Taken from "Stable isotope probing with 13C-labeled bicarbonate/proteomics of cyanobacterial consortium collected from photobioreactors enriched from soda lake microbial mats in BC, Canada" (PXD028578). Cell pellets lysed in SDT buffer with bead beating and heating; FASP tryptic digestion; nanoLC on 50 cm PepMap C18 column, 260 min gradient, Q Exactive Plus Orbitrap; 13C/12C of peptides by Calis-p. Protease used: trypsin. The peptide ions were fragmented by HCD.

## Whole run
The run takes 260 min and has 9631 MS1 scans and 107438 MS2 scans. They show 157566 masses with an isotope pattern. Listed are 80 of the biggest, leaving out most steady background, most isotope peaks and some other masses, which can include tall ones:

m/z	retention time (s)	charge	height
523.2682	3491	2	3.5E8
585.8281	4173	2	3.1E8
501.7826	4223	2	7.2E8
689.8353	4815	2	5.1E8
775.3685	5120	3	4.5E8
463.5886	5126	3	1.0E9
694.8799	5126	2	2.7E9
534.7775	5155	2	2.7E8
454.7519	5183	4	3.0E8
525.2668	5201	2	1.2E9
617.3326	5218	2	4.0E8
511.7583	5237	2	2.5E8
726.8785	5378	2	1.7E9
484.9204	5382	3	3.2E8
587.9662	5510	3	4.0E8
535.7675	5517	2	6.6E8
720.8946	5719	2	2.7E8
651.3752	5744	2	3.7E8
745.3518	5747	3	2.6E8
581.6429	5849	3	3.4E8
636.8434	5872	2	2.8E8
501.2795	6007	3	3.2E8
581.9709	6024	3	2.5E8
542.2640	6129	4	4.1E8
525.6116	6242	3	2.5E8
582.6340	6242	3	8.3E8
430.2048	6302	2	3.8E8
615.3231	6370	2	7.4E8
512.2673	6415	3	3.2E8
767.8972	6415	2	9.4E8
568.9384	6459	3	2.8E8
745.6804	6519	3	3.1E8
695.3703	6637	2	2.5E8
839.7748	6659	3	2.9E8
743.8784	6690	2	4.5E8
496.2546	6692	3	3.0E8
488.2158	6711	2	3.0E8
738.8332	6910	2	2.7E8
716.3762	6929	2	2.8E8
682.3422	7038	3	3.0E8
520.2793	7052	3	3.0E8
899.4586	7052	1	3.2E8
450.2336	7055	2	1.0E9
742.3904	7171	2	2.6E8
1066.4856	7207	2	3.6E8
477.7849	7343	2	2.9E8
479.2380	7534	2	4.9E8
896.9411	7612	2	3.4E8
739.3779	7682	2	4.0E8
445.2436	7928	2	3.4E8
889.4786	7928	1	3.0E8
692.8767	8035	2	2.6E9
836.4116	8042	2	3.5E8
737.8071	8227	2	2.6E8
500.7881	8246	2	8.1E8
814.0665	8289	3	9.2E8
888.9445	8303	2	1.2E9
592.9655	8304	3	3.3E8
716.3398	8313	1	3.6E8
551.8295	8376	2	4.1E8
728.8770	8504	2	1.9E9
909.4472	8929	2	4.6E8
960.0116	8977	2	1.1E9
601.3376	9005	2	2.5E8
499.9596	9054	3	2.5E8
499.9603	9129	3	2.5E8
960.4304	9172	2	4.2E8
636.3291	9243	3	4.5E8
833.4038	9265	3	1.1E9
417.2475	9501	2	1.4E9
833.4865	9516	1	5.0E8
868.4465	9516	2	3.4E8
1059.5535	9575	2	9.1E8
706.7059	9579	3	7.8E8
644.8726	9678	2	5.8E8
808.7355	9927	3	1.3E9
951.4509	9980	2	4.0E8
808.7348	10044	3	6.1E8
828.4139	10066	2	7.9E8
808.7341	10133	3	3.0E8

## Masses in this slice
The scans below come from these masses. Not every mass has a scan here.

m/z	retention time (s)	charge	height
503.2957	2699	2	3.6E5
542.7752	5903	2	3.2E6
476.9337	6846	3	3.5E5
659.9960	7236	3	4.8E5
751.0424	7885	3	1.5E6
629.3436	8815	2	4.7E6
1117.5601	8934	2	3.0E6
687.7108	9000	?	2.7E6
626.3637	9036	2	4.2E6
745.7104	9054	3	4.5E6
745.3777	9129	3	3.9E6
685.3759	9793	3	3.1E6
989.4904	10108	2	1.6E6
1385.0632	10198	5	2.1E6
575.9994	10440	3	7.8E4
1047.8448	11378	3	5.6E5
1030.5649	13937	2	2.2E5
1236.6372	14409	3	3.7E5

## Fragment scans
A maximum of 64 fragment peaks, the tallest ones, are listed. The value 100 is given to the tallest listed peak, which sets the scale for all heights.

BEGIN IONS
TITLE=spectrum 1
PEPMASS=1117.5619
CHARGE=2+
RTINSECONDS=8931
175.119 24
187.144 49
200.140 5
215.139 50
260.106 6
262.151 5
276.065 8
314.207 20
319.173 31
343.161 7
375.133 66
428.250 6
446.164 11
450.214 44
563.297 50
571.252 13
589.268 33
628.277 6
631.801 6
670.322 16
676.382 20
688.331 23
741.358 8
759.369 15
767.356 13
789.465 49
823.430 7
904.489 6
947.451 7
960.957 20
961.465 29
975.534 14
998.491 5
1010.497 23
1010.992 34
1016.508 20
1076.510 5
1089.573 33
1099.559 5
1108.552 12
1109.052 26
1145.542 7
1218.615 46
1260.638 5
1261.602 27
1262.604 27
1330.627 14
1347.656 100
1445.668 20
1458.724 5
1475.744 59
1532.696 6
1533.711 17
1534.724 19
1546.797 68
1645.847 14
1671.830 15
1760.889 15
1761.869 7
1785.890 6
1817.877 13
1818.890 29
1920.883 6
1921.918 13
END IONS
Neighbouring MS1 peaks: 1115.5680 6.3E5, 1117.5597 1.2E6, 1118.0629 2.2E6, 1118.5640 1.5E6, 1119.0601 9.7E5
Likeliest peptide: TIVC(+57.02)DVAKEENADLIIMGSR (prob. 0.99)
Marked peaks: y1 (175.119) | y2 (262.151) | y3 (319.173) | y4 (450.214) | y5 (563.297) | y6 (676.382) | y7 (789.465) | y8 (904.489) | y9 (975.534) | y10 (1089.573) | y11 (1218.615) | y12 (1347.656) | y13 (1475.744) | y14 (1546.797) | y15 (1645.847) | y15²⁺ (823.430) | y16 (1760.889) | y17²⁺ (960.957) | y18²⁺ (1010.497) | b2 (215.139) | b3 (314.207) | b5 (589.268) | b6 (688.331) | b7 (759.369) | b9 (1016.508) | b10 (1145.542) | b12 (1330.627) | b13 (1445.668) | b15 (1671.830) | y13-NH3 (1458.724) | b5-H2O (571.252) | b6-H2O (670.322) | b7-H2O (741.358) | b9-H2O (998.491) | a2 (187.144) | p-H2O²⁺ (1108.552) | p-NH3²⁺ (1109.052) | internal AK (200.140) | internal VC(+57.02) (260.106) | internal C(+57.02)D (276.065) | internal VC(+57.02)D (375.133) | internal VAKE (428.250) | y17²⁺ isotope (961.465) | y18²⁺ isotope (1010.992)

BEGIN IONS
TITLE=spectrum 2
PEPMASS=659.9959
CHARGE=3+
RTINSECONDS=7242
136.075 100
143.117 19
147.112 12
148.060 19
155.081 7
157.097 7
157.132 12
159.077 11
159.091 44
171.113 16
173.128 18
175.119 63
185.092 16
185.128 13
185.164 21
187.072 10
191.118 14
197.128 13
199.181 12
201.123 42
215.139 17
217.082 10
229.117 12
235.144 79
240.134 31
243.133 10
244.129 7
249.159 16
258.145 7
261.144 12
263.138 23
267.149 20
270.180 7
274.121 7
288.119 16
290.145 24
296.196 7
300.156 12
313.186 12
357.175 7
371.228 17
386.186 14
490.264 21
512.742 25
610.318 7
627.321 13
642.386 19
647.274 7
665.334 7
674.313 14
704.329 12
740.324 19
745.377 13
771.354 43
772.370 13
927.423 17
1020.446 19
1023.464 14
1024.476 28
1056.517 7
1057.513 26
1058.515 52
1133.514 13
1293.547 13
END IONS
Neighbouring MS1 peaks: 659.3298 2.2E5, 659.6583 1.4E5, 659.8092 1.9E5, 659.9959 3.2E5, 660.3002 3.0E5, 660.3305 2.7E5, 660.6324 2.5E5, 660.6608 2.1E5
Likeliest peptide: EKLTVIC(+57.02)LDDYHSLDR picked at isotope +1 (prob. 0.99)
Marked peaks: y1 (175.119) | y2 (290.145) | y4 (490.264) | y5 (627.321) | y8 (1020.446) | y9 (1133.514) | y10 (1293.547) | y10²⁺ (647.274) | b2 (258.145) | b3 (371.228) | y6-H2O (772.370) | b2-H2O (240.134) | imm(Y) (136.075)

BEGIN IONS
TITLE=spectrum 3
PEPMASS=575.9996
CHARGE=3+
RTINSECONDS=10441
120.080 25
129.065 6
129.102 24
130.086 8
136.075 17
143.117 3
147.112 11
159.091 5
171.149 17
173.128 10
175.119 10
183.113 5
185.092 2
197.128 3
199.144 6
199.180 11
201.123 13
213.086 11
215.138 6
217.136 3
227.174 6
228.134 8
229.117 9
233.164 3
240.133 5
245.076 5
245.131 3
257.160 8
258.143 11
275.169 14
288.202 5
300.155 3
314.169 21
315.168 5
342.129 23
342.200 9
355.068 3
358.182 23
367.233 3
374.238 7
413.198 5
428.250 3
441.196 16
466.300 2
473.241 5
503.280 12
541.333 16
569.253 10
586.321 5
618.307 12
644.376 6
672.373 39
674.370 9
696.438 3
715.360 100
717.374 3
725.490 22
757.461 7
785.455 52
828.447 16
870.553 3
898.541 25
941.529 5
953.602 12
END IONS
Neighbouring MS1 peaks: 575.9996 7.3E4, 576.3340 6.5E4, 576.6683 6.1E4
Likeliest peptide: KADLIMILLPDEVQK (prob. 0.99)
Marked peaks: y1 (147.112) | y2 (275.169) | y3 (374.238) | y4 (503.280) | y5 (618.307) | y6 (715.360) | y6²⁺ (358.182) | y7 (828.447) | y8 (941.529) | b3 (315.168) | b4 (428.250) | b5 (541.333) | b6 (672.373) | b7 (785.455) | b8 (898.541) | y1-H2O (129.102) | y1-NH3 (130.086) | y2-H2O (257.160) | y2-NH3 (258.143) | b2-NH3 (183.113) | a6 (644.376) | a7 (757.461) | internal PD-CO (185.092) | internal LI-CO (199.180) | internal DL-CO (201.123) | internal PD (213.086) | internal IM-CO (217.136) | internal LI (227.174) | internal VQ (228.134) | internal DL (229.117) | internal DE (245.076) | internal IM (245.131) | internal ADL (300.155) | internal PDE (342.129) | internal DLI (342.200) | internal PDEV (441.196) | internal DLIM (473.241) | internal PDEVQ (569.253)

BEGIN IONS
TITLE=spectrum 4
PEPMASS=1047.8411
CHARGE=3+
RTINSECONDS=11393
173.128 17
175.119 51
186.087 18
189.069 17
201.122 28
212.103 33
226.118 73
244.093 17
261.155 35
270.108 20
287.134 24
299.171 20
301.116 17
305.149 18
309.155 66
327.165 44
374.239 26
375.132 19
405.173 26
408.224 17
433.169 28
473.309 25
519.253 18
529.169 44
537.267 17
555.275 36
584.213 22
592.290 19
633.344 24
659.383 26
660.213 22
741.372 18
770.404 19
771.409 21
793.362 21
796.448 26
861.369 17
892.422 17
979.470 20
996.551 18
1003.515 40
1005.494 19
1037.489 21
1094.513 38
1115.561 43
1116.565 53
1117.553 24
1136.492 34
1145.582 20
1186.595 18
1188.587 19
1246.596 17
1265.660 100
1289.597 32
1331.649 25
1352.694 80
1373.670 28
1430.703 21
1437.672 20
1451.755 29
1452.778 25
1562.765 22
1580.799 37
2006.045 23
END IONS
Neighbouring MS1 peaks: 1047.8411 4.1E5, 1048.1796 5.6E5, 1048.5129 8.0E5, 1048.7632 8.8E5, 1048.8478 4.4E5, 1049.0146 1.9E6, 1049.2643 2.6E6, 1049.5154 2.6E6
Likeliest peptide: MGADNGMLAFEPQTVQVSPGDTVHWVINK (prob. 0.90)
Marked peaks: y2 (261.155) | y3 (374.239) | y4 (473.309) | y5 (659.383) | y6 (796.448) | y8 (996.551) | y11 (1265.660) | y11²⁺ (633.344) | y12 (1352.694) | y13 (1451.755) | b2 (189.069) | b4 (375.132) | b9 (861.369) | b6-NH3 (529.169) | b7-NH3 (660.213) | internal GAD (244.093) | internal PGD (270.108) | internal ADN (301.116) | internal PQT-H2O (309.155) | internal PQT (327.165)

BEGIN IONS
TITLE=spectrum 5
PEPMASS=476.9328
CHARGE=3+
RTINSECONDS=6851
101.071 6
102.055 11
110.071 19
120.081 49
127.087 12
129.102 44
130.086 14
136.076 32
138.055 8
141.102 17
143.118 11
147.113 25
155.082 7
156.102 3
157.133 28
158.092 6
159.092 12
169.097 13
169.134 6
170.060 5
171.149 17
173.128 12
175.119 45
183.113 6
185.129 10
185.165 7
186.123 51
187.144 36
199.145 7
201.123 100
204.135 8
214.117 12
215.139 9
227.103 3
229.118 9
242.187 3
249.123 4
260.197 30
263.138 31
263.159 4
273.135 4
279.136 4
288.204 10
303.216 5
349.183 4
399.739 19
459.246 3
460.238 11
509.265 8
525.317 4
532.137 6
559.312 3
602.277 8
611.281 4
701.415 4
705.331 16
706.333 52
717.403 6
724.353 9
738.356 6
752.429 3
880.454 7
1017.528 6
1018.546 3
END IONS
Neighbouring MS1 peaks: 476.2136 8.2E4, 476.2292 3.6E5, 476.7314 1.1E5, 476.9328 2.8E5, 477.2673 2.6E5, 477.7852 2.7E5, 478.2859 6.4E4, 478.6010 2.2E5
Likeliest peptide: NVVVNWDKVDIK (prob. 0.75)
Marked peaks: y1 (147.113) | y2 (260.197) | y6 (717.403) | y8 (1017.528) | y8²⁺ (509.265) | b2 (214.117) | y1-H2O (129.102) | y1-NH3 (130.086) | y2-H2O (242.187) | a2 (186.123) | imm(W) (159.092)

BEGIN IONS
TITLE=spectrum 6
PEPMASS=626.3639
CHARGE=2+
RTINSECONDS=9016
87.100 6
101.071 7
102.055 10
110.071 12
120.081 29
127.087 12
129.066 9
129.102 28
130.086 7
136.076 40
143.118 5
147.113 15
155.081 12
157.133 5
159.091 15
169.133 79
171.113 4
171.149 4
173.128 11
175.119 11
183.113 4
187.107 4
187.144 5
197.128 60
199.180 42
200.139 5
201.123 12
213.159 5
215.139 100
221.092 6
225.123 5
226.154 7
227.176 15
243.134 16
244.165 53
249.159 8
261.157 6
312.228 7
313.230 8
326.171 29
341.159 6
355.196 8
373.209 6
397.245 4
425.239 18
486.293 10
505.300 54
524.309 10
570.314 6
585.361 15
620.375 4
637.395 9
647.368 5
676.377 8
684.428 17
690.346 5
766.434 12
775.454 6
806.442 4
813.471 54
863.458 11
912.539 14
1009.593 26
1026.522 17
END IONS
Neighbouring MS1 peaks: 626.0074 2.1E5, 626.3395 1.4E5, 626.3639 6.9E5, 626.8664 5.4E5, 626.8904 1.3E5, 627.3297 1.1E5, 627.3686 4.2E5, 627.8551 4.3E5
Likeliest peptide: EIPVEVVLEPK (prob. 0.99)
Marked peaks: y1 (147.113) | y2 (244.165) | y3 (373.209) | y4 (486.293) | y5 (585.361) | y6 (684.428) | y7 (813.471) | y8 (912.539) | y9 (1009.593) | y9²⁺ (505.300) | b2 (243.134) | b7 (766.434) | y1-H2O (129.102) | y1-NH3 (130.086) | y2-H2O (226.154) | y3-H2O (355.196) | b2-H2O (225.123) | a1 (102.055) | a2 (215.139) | internal PV-CO (169.133) | internal PV (197.128) | internal VL (213.159) | internal VVL (312.228) | internal PVE (326.171) | internal PVEV (425.239) | internal PVEVV (524.309) | internal PVEVVL (637.395)
Probable co-eluting peptide: IIYGADAAAFLK, charge 2, m/z 626.85; its peaks: b2 (227.176) | y6 (620.375) | y8 (806.442) | y9 (863.458) | y10 (1026.522)

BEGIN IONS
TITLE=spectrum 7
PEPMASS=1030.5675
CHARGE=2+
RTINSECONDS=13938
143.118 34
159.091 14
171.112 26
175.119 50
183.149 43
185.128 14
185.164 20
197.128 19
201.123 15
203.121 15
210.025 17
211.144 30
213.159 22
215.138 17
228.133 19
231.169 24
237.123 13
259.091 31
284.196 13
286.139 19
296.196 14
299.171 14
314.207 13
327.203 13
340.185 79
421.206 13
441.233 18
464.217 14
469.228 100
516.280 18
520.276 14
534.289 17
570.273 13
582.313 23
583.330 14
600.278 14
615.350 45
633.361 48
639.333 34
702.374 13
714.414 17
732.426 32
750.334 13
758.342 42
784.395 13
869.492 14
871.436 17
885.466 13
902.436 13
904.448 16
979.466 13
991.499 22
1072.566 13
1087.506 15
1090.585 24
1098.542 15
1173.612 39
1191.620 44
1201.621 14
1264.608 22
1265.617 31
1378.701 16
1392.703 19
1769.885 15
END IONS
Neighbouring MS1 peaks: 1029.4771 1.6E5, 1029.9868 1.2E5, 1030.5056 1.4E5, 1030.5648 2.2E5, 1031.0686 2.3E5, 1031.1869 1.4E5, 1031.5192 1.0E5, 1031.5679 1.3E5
Likeliest peptide: LVTYGVVSGDVTPIEEIGLV (prob. 0.90)
Marked peaks: y2 (231.169) | y8 (869.492) | b2 (213.159) | b3 (314.207) | b5 (534.289) | b6 (633.361) | b7 (732.426) | b10 (991.499) | b11 (1090.585) | b12 (1191.620) | b3-H2O (296.196) | b5-H2O (516.280) | b6-H2O (615.350) | b7-H2O (714.414) | b11-H2O (1072.566) | b12-H2O (1173.612) | a2 (185.164) | internal IGL (284.196) | internal PIE (340.185) | internal VTYG (421.206) | internal TPIE (441.233) | internal PIEE (469.228) | internal PIEEI (582.313) | internal PIEEIG (639.333)

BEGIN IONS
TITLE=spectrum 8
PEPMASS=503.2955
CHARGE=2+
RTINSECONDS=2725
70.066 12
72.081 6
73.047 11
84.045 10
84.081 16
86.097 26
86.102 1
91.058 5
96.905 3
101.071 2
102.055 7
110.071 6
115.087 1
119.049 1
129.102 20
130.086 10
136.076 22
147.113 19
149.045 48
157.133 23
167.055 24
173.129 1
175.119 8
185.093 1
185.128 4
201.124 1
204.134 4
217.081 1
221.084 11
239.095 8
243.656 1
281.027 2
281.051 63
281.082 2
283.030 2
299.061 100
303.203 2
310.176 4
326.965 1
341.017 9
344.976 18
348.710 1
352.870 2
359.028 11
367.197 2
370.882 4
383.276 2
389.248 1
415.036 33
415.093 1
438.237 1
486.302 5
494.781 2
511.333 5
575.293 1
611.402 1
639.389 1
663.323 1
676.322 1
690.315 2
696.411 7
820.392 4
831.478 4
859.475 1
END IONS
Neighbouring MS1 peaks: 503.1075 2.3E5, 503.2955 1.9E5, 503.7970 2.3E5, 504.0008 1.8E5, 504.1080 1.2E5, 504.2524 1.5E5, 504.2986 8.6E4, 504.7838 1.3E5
Likeliest peptide: RLLQQGYK (prob. 0.99)
Marked peaks: y1 (147.113) | y2 (310.176) | y3 (367.197) | b3 (383.276) | b4 (511.333) | b5 (639.389) | b6 (696.411) | b6²⁺ (348.710) | b7 (859.475) | y1-H2O (129.102) | y1-NH3 (130.086) | a7 (831.478) | p-NH3²⁺ (494.781) | imm(Q-NH3) (84.045) | imm(K-NH3) (84.081) | imm(L/I) (86.097) | imm(Q) (101.071) | imm(Y) (136.076)

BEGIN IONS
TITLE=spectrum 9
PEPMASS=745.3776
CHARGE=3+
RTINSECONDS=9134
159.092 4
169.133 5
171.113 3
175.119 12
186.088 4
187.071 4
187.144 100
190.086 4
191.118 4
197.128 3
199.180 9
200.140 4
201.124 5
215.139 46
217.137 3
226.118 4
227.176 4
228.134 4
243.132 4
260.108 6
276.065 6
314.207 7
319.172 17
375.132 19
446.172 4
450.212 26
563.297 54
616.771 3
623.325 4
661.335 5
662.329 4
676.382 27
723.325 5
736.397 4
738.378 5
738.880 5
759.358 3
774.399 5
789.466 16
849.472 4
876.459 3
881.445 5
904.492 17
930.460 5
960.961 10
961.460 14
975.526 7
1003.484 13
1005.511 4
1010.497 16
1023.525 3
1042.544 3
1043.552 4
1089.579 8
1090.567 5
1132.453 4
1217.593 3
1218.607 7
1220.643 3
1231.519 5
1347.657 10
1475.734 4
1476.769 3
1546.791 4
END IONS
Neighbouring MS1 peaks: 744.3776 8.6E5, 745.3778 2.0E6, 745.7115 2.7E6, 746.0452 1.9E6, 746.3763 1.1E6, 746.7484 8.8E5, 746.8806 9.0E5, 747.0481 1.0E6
Same neutral mass as scan 1, at another charge, but 3 min later. The peaks in common include that scan's y8, y9, y10, y11, y12, y14, y17²⁺ and y18²⁺.
Likeliest peptide: TIVC(+57.02)DVAKEENADLIIMGSR (prob. 0.99)
Marked peaks: y1 (175.119) | y3 (319.172) | y4 (450.212) | y5 (563.297) | y6 (676.382) | y7 (789.466) | y8 (904.492) | y9 (975.526) | y10 (1089.579) | y11 (1218.607) | y12 (1347.657) | y13²⁺ (738.378) | y14 (1546.791) | y17²⁺ (960.961) | y18²⁺ (1010.497) | b2 (215.139) | b3 (314.207) | b13²⁺ (723.325) | b2-H2O (197.128) | a2 (187.144) | internal VA (171.113) | internal NA (186.088) | internal AD (187.071) | internal LI-CO (199.180) | internal AK (200.140) | internal LI (227.176) | internal VC(+57.02) (260.108) | internal C(+57.02)D (276.065) | internal VC(+57.02)D (375.132) | internal C(+57.02)DVA (446.172) | y13²⁺ isotope (738.880) | y17²⁺ isotope (961.460)

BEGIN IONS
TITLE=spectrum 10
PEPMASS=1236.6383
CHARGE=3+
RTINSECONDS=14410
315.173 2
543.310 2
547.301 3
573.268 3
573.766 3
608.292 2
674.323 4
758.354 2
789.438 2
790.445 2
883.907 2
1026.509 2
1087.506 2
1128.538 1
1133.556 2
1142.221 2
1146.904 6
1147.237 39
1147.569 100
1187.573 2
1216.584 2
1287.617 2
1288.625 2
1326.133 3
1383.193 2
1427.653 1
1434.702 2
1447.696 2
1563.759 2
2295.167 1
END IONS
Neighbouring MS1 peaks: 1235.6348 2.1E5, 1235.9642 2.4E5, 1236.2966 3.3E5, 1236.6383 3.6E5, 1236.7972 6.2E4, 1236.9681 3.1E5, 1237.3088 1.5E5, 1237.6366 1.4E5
Likeliest peptide: unidentified

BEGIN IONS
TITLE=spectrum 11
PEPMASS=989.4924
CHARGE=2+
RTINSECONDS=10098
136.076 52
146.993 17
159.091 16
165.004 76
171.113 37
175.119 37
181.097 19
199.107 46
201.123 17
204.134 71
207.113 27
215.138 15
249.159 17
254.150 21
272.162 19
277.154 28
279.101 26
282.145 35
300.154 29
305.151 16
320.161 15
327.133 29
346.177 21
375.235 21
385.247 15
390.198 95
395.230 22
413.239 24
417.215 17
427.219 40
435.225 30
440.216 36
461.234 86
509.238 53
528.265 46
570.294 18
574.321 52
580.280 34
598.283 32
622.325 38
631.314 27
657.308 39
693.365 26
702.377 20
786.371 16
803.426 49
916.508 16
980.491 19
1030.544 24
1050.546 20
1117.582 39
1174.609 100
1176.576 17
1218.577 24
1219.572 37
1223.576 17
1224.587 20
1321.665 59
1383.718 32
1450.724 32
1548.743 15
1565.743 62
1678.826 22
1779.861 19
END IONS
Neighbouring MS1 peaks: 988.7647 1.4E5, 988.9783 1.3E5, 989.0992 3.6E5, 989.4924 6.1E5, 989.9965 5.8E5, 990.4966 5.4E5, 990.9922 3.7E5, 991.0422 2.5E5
Likeliest peptide: TPTLDEFGSNLTQLAGEGK (prob. 0.99)
Marked peaks: y2 (204.134) | y4 (390.198) | y5 (461.234) | y6 (574.321) | y7 (702.377) | y8 (803.426) | y9 (916.508) | y10 (1030.544) | y11 (1117.582) | y12 (1174.609) | y13 (1321.665) | y14 (1450.724) | y15 (1565.743) | y16 (1678.826) | y17 (1779.861) | b2 (199.107) | b3 (300.154) | b4 (413.239) | b5 (528.265) | b6 (657.308) | b2-H2O (181.097) | b3-H2O (282.145) | b4-H2O (395.230) | b7-H2O (786.371) | a2 (171.113) | a3 (272.162) | a4 (385.247) | p-H2O²⁺ (980.491) | internal TL (215.138) | internal PTLD (427.219)

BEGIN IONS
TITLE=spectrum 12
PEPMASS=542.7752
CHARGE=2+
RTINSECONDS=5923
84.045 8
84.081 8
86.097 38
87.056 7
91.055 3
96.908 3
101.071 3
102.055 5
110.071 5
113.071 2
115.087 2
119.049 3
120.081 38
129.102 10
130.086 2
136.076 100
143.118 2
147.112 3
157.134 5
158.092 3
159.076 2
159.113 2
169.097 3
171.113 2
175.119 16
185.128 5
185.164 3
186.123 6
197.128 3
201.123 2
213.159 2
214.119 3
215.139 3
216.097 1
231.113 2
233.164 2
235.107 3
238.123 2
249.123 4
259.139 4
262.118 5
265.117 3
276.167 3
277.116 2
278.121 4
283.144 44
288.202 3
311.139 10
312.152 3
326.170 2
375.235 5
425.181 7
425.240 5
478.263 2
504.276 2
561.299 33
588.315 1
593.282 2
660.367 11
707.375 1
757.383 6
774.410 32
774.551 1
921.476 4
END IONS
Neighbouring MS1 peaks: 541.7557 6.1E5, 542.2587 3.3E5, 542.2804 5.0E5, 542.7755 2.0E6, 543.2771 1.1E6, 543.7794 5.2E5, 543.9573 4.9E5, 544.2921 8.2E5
Likeliest peptide: YFNVGEVTR (prob. 0.99)
Marked peaks: y1 (175.119) | y2 (276.167) | y3 (375.235) | y4 (504.276) | y5 (561.299) | y6 (660.367) | y7 (774.410) | y8 (921.476) | b2 (311.139) | b3 (425.181) | y1-NH3 (158.092) | y2-NH3 (259.139) | y7-NH3 (757.383) | a2 (283.144) | internal NV-CO (186.123) | internal VT (201.123) | internal NV (214.119) | internal FN (262.118) | imm(E-H2O) (84.045) | imm(N) (87.056) | imm(E) (102.055) | imm(F) (120.081) | imm(Y) (136.076)

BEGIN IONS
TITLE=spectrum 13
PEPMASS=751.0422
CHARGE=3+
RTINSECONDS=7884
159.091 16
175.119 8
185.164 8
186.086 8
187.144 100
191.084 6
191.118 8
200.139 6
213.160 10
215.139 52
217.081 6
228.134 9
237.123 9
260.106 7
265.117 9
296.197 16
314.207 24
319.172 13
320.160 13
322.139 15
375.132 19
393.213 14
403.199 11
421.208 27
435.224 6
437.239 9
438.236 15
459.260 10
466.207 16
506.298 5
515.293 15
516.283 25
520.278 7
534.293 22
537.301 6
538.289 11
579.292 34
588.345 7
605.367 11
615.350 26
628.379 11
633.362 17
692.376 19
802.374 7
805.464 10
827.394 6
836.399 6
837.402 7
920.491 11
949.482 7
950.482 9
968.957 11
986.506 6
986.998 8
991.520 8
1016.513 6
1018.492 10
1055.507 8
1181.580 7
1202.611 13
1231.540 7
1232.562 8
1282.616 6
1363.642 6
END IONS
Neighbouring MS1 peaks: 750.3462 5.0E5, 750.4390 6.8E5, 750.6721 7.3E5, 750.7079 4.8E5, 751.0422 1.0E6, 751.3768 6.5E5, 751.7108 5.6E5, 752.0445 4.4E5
Likeliest peptide: TIVC(+57.02)DVAKEENADLIIM(+15.99)GSR picked at isotope +1 (prob. 0.99)
Marked peaks: y1 (175.119) | y3 (319.172) | y4 (466.207) | y5 (579.292) | y6 (692.376) | y7 (805.464) | y8 (920.491) | y9 (991.520) | y12 (1363.642) | y17²⁺ (968.957) | y18²⁺ (1018.492) | b2 (215.139) | b3 (314.207) | b9 (1016.513) | y5-CH4SO (515.293) | y6-CH4SO (628.379) | b3-H2O (296.197) | a2 (187.144) | internal IV-CO (185.164) | internal NA (186.086) | internal AK (200.139) | internal IV (213.160) | internal VC(+57.02) (260.106) | internal VC(+57.02)D (375.132)

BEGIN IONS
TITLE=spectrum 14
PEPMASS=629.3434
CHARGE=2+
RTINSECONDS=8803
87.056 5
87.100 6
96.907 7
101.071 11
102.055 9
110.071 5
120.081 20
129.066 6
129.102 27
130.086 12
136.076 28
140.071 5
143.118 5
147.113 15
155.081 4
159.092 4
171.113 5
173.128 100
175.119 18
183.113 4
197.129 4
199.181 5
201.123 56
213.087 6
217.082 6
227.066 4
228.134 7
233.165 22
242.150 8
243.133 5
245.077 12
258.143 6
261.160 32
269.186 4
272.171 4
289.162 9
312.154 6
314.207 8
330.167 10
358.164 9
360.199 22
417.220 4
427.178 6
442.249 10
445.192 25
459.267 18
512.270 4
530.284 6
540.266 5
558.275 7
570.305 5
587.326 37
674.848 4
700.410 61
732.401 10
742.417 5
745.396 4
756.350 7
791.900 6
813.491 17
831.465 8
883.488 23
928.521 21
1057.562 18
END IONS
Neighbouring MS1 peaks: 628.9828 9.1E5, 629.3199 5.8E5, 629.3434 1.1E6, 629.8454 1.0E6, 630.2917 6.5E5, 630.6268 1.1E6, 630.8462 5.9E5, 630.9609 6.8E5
Likeliest peptide: SLEDIIQVANR (prob. 0.99)
Marked peaks: y1 (175.119) | y2 (289.162) | y3 (360.199) | y4 (459.267) | y5 (587.326) | y6 (700.410) | y7 (813.491) | y8 (928.521) | y9 (1057.562) | b2 (201.123) | b3 (330.167) | b4 (445.192) | b5 (558.275) | y5-NH3 (570.305) | b2-H2O (183.113) | b3-H2O (312.154) | b4-H2O (427.178) | b5-H2O (540.266) | a2 (173.128) | a5 (530.284) | internal VA-CO (143.118) | internal VA (171.113) | internal ED-CO (217.082) | internal ED-H2O (227.066) | internal QV (228.134) | internal IQ (242.150) | internal LE (243.133) | internal ED (245.077) | imm(N) (87.056) | imm(Q) (101.071) | imm(E) (102.055)

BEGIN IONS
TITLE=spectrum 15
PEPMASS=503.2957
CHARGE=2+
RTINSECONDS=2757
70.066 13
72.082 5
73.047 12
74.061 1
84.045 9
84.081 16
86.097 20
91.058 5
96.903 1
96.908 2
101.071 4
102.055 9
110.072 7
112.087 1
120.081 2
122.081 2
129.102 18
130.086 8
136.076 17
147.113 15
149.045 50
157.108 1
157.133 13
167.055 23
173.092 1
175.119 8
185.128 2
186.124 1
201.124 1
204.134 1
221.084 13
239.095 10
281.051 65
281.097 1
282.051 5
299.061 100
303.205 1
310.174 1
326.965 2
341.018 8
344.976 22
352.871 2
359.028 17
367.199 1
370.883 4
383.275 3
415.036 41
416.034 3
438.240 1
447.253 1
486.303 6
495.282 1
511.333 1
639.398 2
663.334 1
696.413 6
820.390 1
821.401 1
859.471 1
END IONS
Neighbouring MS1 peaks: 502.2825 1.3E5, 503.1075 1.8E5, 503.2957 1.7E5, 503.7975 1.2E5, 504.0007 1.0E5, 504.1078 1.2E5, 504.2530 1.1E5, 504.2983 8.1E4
The same precursor as scan 8. Recurring here: scan 8's b3, b4, b5, b6, b7, y1, y2 and y3.
Likeliest peptide: RLLQQGYK (prob. 0.90)
Marked peaks: y1 (147.113) | y2 (310.174) | y3 (367.199) | b3 (383.275) | b4 (511.333) | b5 (639.398) | b6 (696.413) | b7 (859.471) | y1-H2O (129.102) | y1-NH3 (130.086) | imm(Q-NH3) (84.045) | imm(K-NH3) (84.081) | imm(L/I) (86.097) | imm(Q) (101.071) | imm(R-NH3) (112.087) | imm(Y) (136.076)

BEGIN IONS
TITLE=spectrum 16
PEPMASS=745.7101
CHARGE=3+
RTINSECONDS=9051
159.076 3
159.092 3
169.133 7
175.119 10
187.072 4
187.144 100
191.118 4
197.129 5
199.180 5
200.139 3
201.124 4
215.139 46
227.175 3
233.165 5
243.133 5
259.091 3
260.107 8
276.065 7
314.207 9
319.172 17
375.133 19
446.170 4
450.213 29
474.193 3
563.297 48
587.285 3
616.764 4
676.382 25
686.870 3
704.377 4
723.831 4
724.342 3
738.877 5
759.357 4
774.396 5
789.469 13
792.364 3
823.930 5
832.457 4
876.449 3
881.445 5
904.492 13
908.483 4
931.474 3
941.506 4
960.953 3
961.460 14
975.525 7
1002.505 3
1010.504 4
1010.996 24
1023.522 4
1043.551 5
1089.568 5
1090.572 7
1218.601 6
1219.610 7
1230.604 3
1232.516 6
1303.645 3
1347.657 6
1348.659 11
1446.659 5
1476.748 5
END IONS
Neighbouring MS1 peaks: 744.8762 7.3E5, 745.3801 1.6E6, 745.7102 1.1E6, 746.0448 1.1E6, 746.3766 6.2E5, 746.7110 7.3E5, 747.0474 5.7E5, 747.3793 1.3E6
Relative to scan 9, this peptide measures about 1.00 Da heavier. Shared peaks include that scan's y1, y3, y4, y5, y6, y7, y8 and y9. Moved by the same mass, divided by the ion's charge: scan 9's b13²⁺ to 723.831, y10 to 1090.572, y11 to 1219.610, y12 to 1348.659, y13²⁺ to 738.877.
Likeliest peptide: TIVC(+57.02)DVAKEEN(+0.98)ADLIIMGSR (prob. 0.90)
Marked peaks: y1 (175.119) | y3 (319.172) | y4 (450.213) | y5 (563.297) | y6 (676.382) | y7 (789.469) | y8 (904.492) | y9 (975.525) | y10 (1090.572) | y11 (1219.610) | y12 (1348.659) | y13 (1476.748) | y13²⁺ (738.877) | y14²⁺ (774.396) | y15²⁺ (823.930) | y16²⁺ (881.445) | y17²⁺ (961.460) | y18²⁺ (1010.996) | b2 (215.139) | b3 (314.207) | b7 (759.357) | b13 (1446.659) | b13²⁺ (723.831) | b2-H2O (197.129) | a2 (187.144) | internal N(+0.98)A-CO (159.076) | internal N(+0.98)A (187.072) | internal LI-CO (199.180) | internal AK (200.139) | internal LI (227.175) | internal VC(+57.02) (260.107) | internal C(+57.02)D (276.065) | internal VC(+57.02)D (375.133) | internal C(+57.02)DVA (446.170)

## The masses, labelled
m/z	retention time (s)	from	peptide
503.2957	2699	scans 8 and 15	RLLQQGYK
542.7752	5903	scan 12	YFNVGEVTR
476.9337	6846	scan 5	NVVVNWDKVDIK (uncertain)
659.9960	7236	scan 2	EKLTVIC(+57.02)LDDYHSLDR picked at isotope +1
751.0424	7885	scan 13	TIVC(+57.02)DVAKEENADLIIM(+15.99)GSR picked at isotope +1
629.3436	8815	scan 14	SLEDIIQVANR
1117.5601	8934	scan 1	TIVC(+57.02)DVAKEENADLIIMGSR
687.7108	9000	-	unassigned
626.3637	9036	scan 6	EIPVEVVLEPK
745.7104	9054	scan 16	TIVC(+57.02)DVAKEEN(+0.98)ADLIIMGSR
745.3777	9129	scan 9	TIVC(+57.02)DVAKEENADLIIMGSR
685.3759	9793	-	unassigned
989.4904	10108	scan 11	TPTLDEFGSNLTQLAGEGK
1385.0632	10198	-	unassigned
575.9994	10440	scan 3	KADLIMILLPDEVQK
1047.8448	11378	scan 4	MGADNGMLAFEPQTVQVSPGDTVHWVINK
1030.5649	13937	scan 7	LVTYGVVSGDVTPIEEIGLV
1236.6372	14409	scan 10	unassigned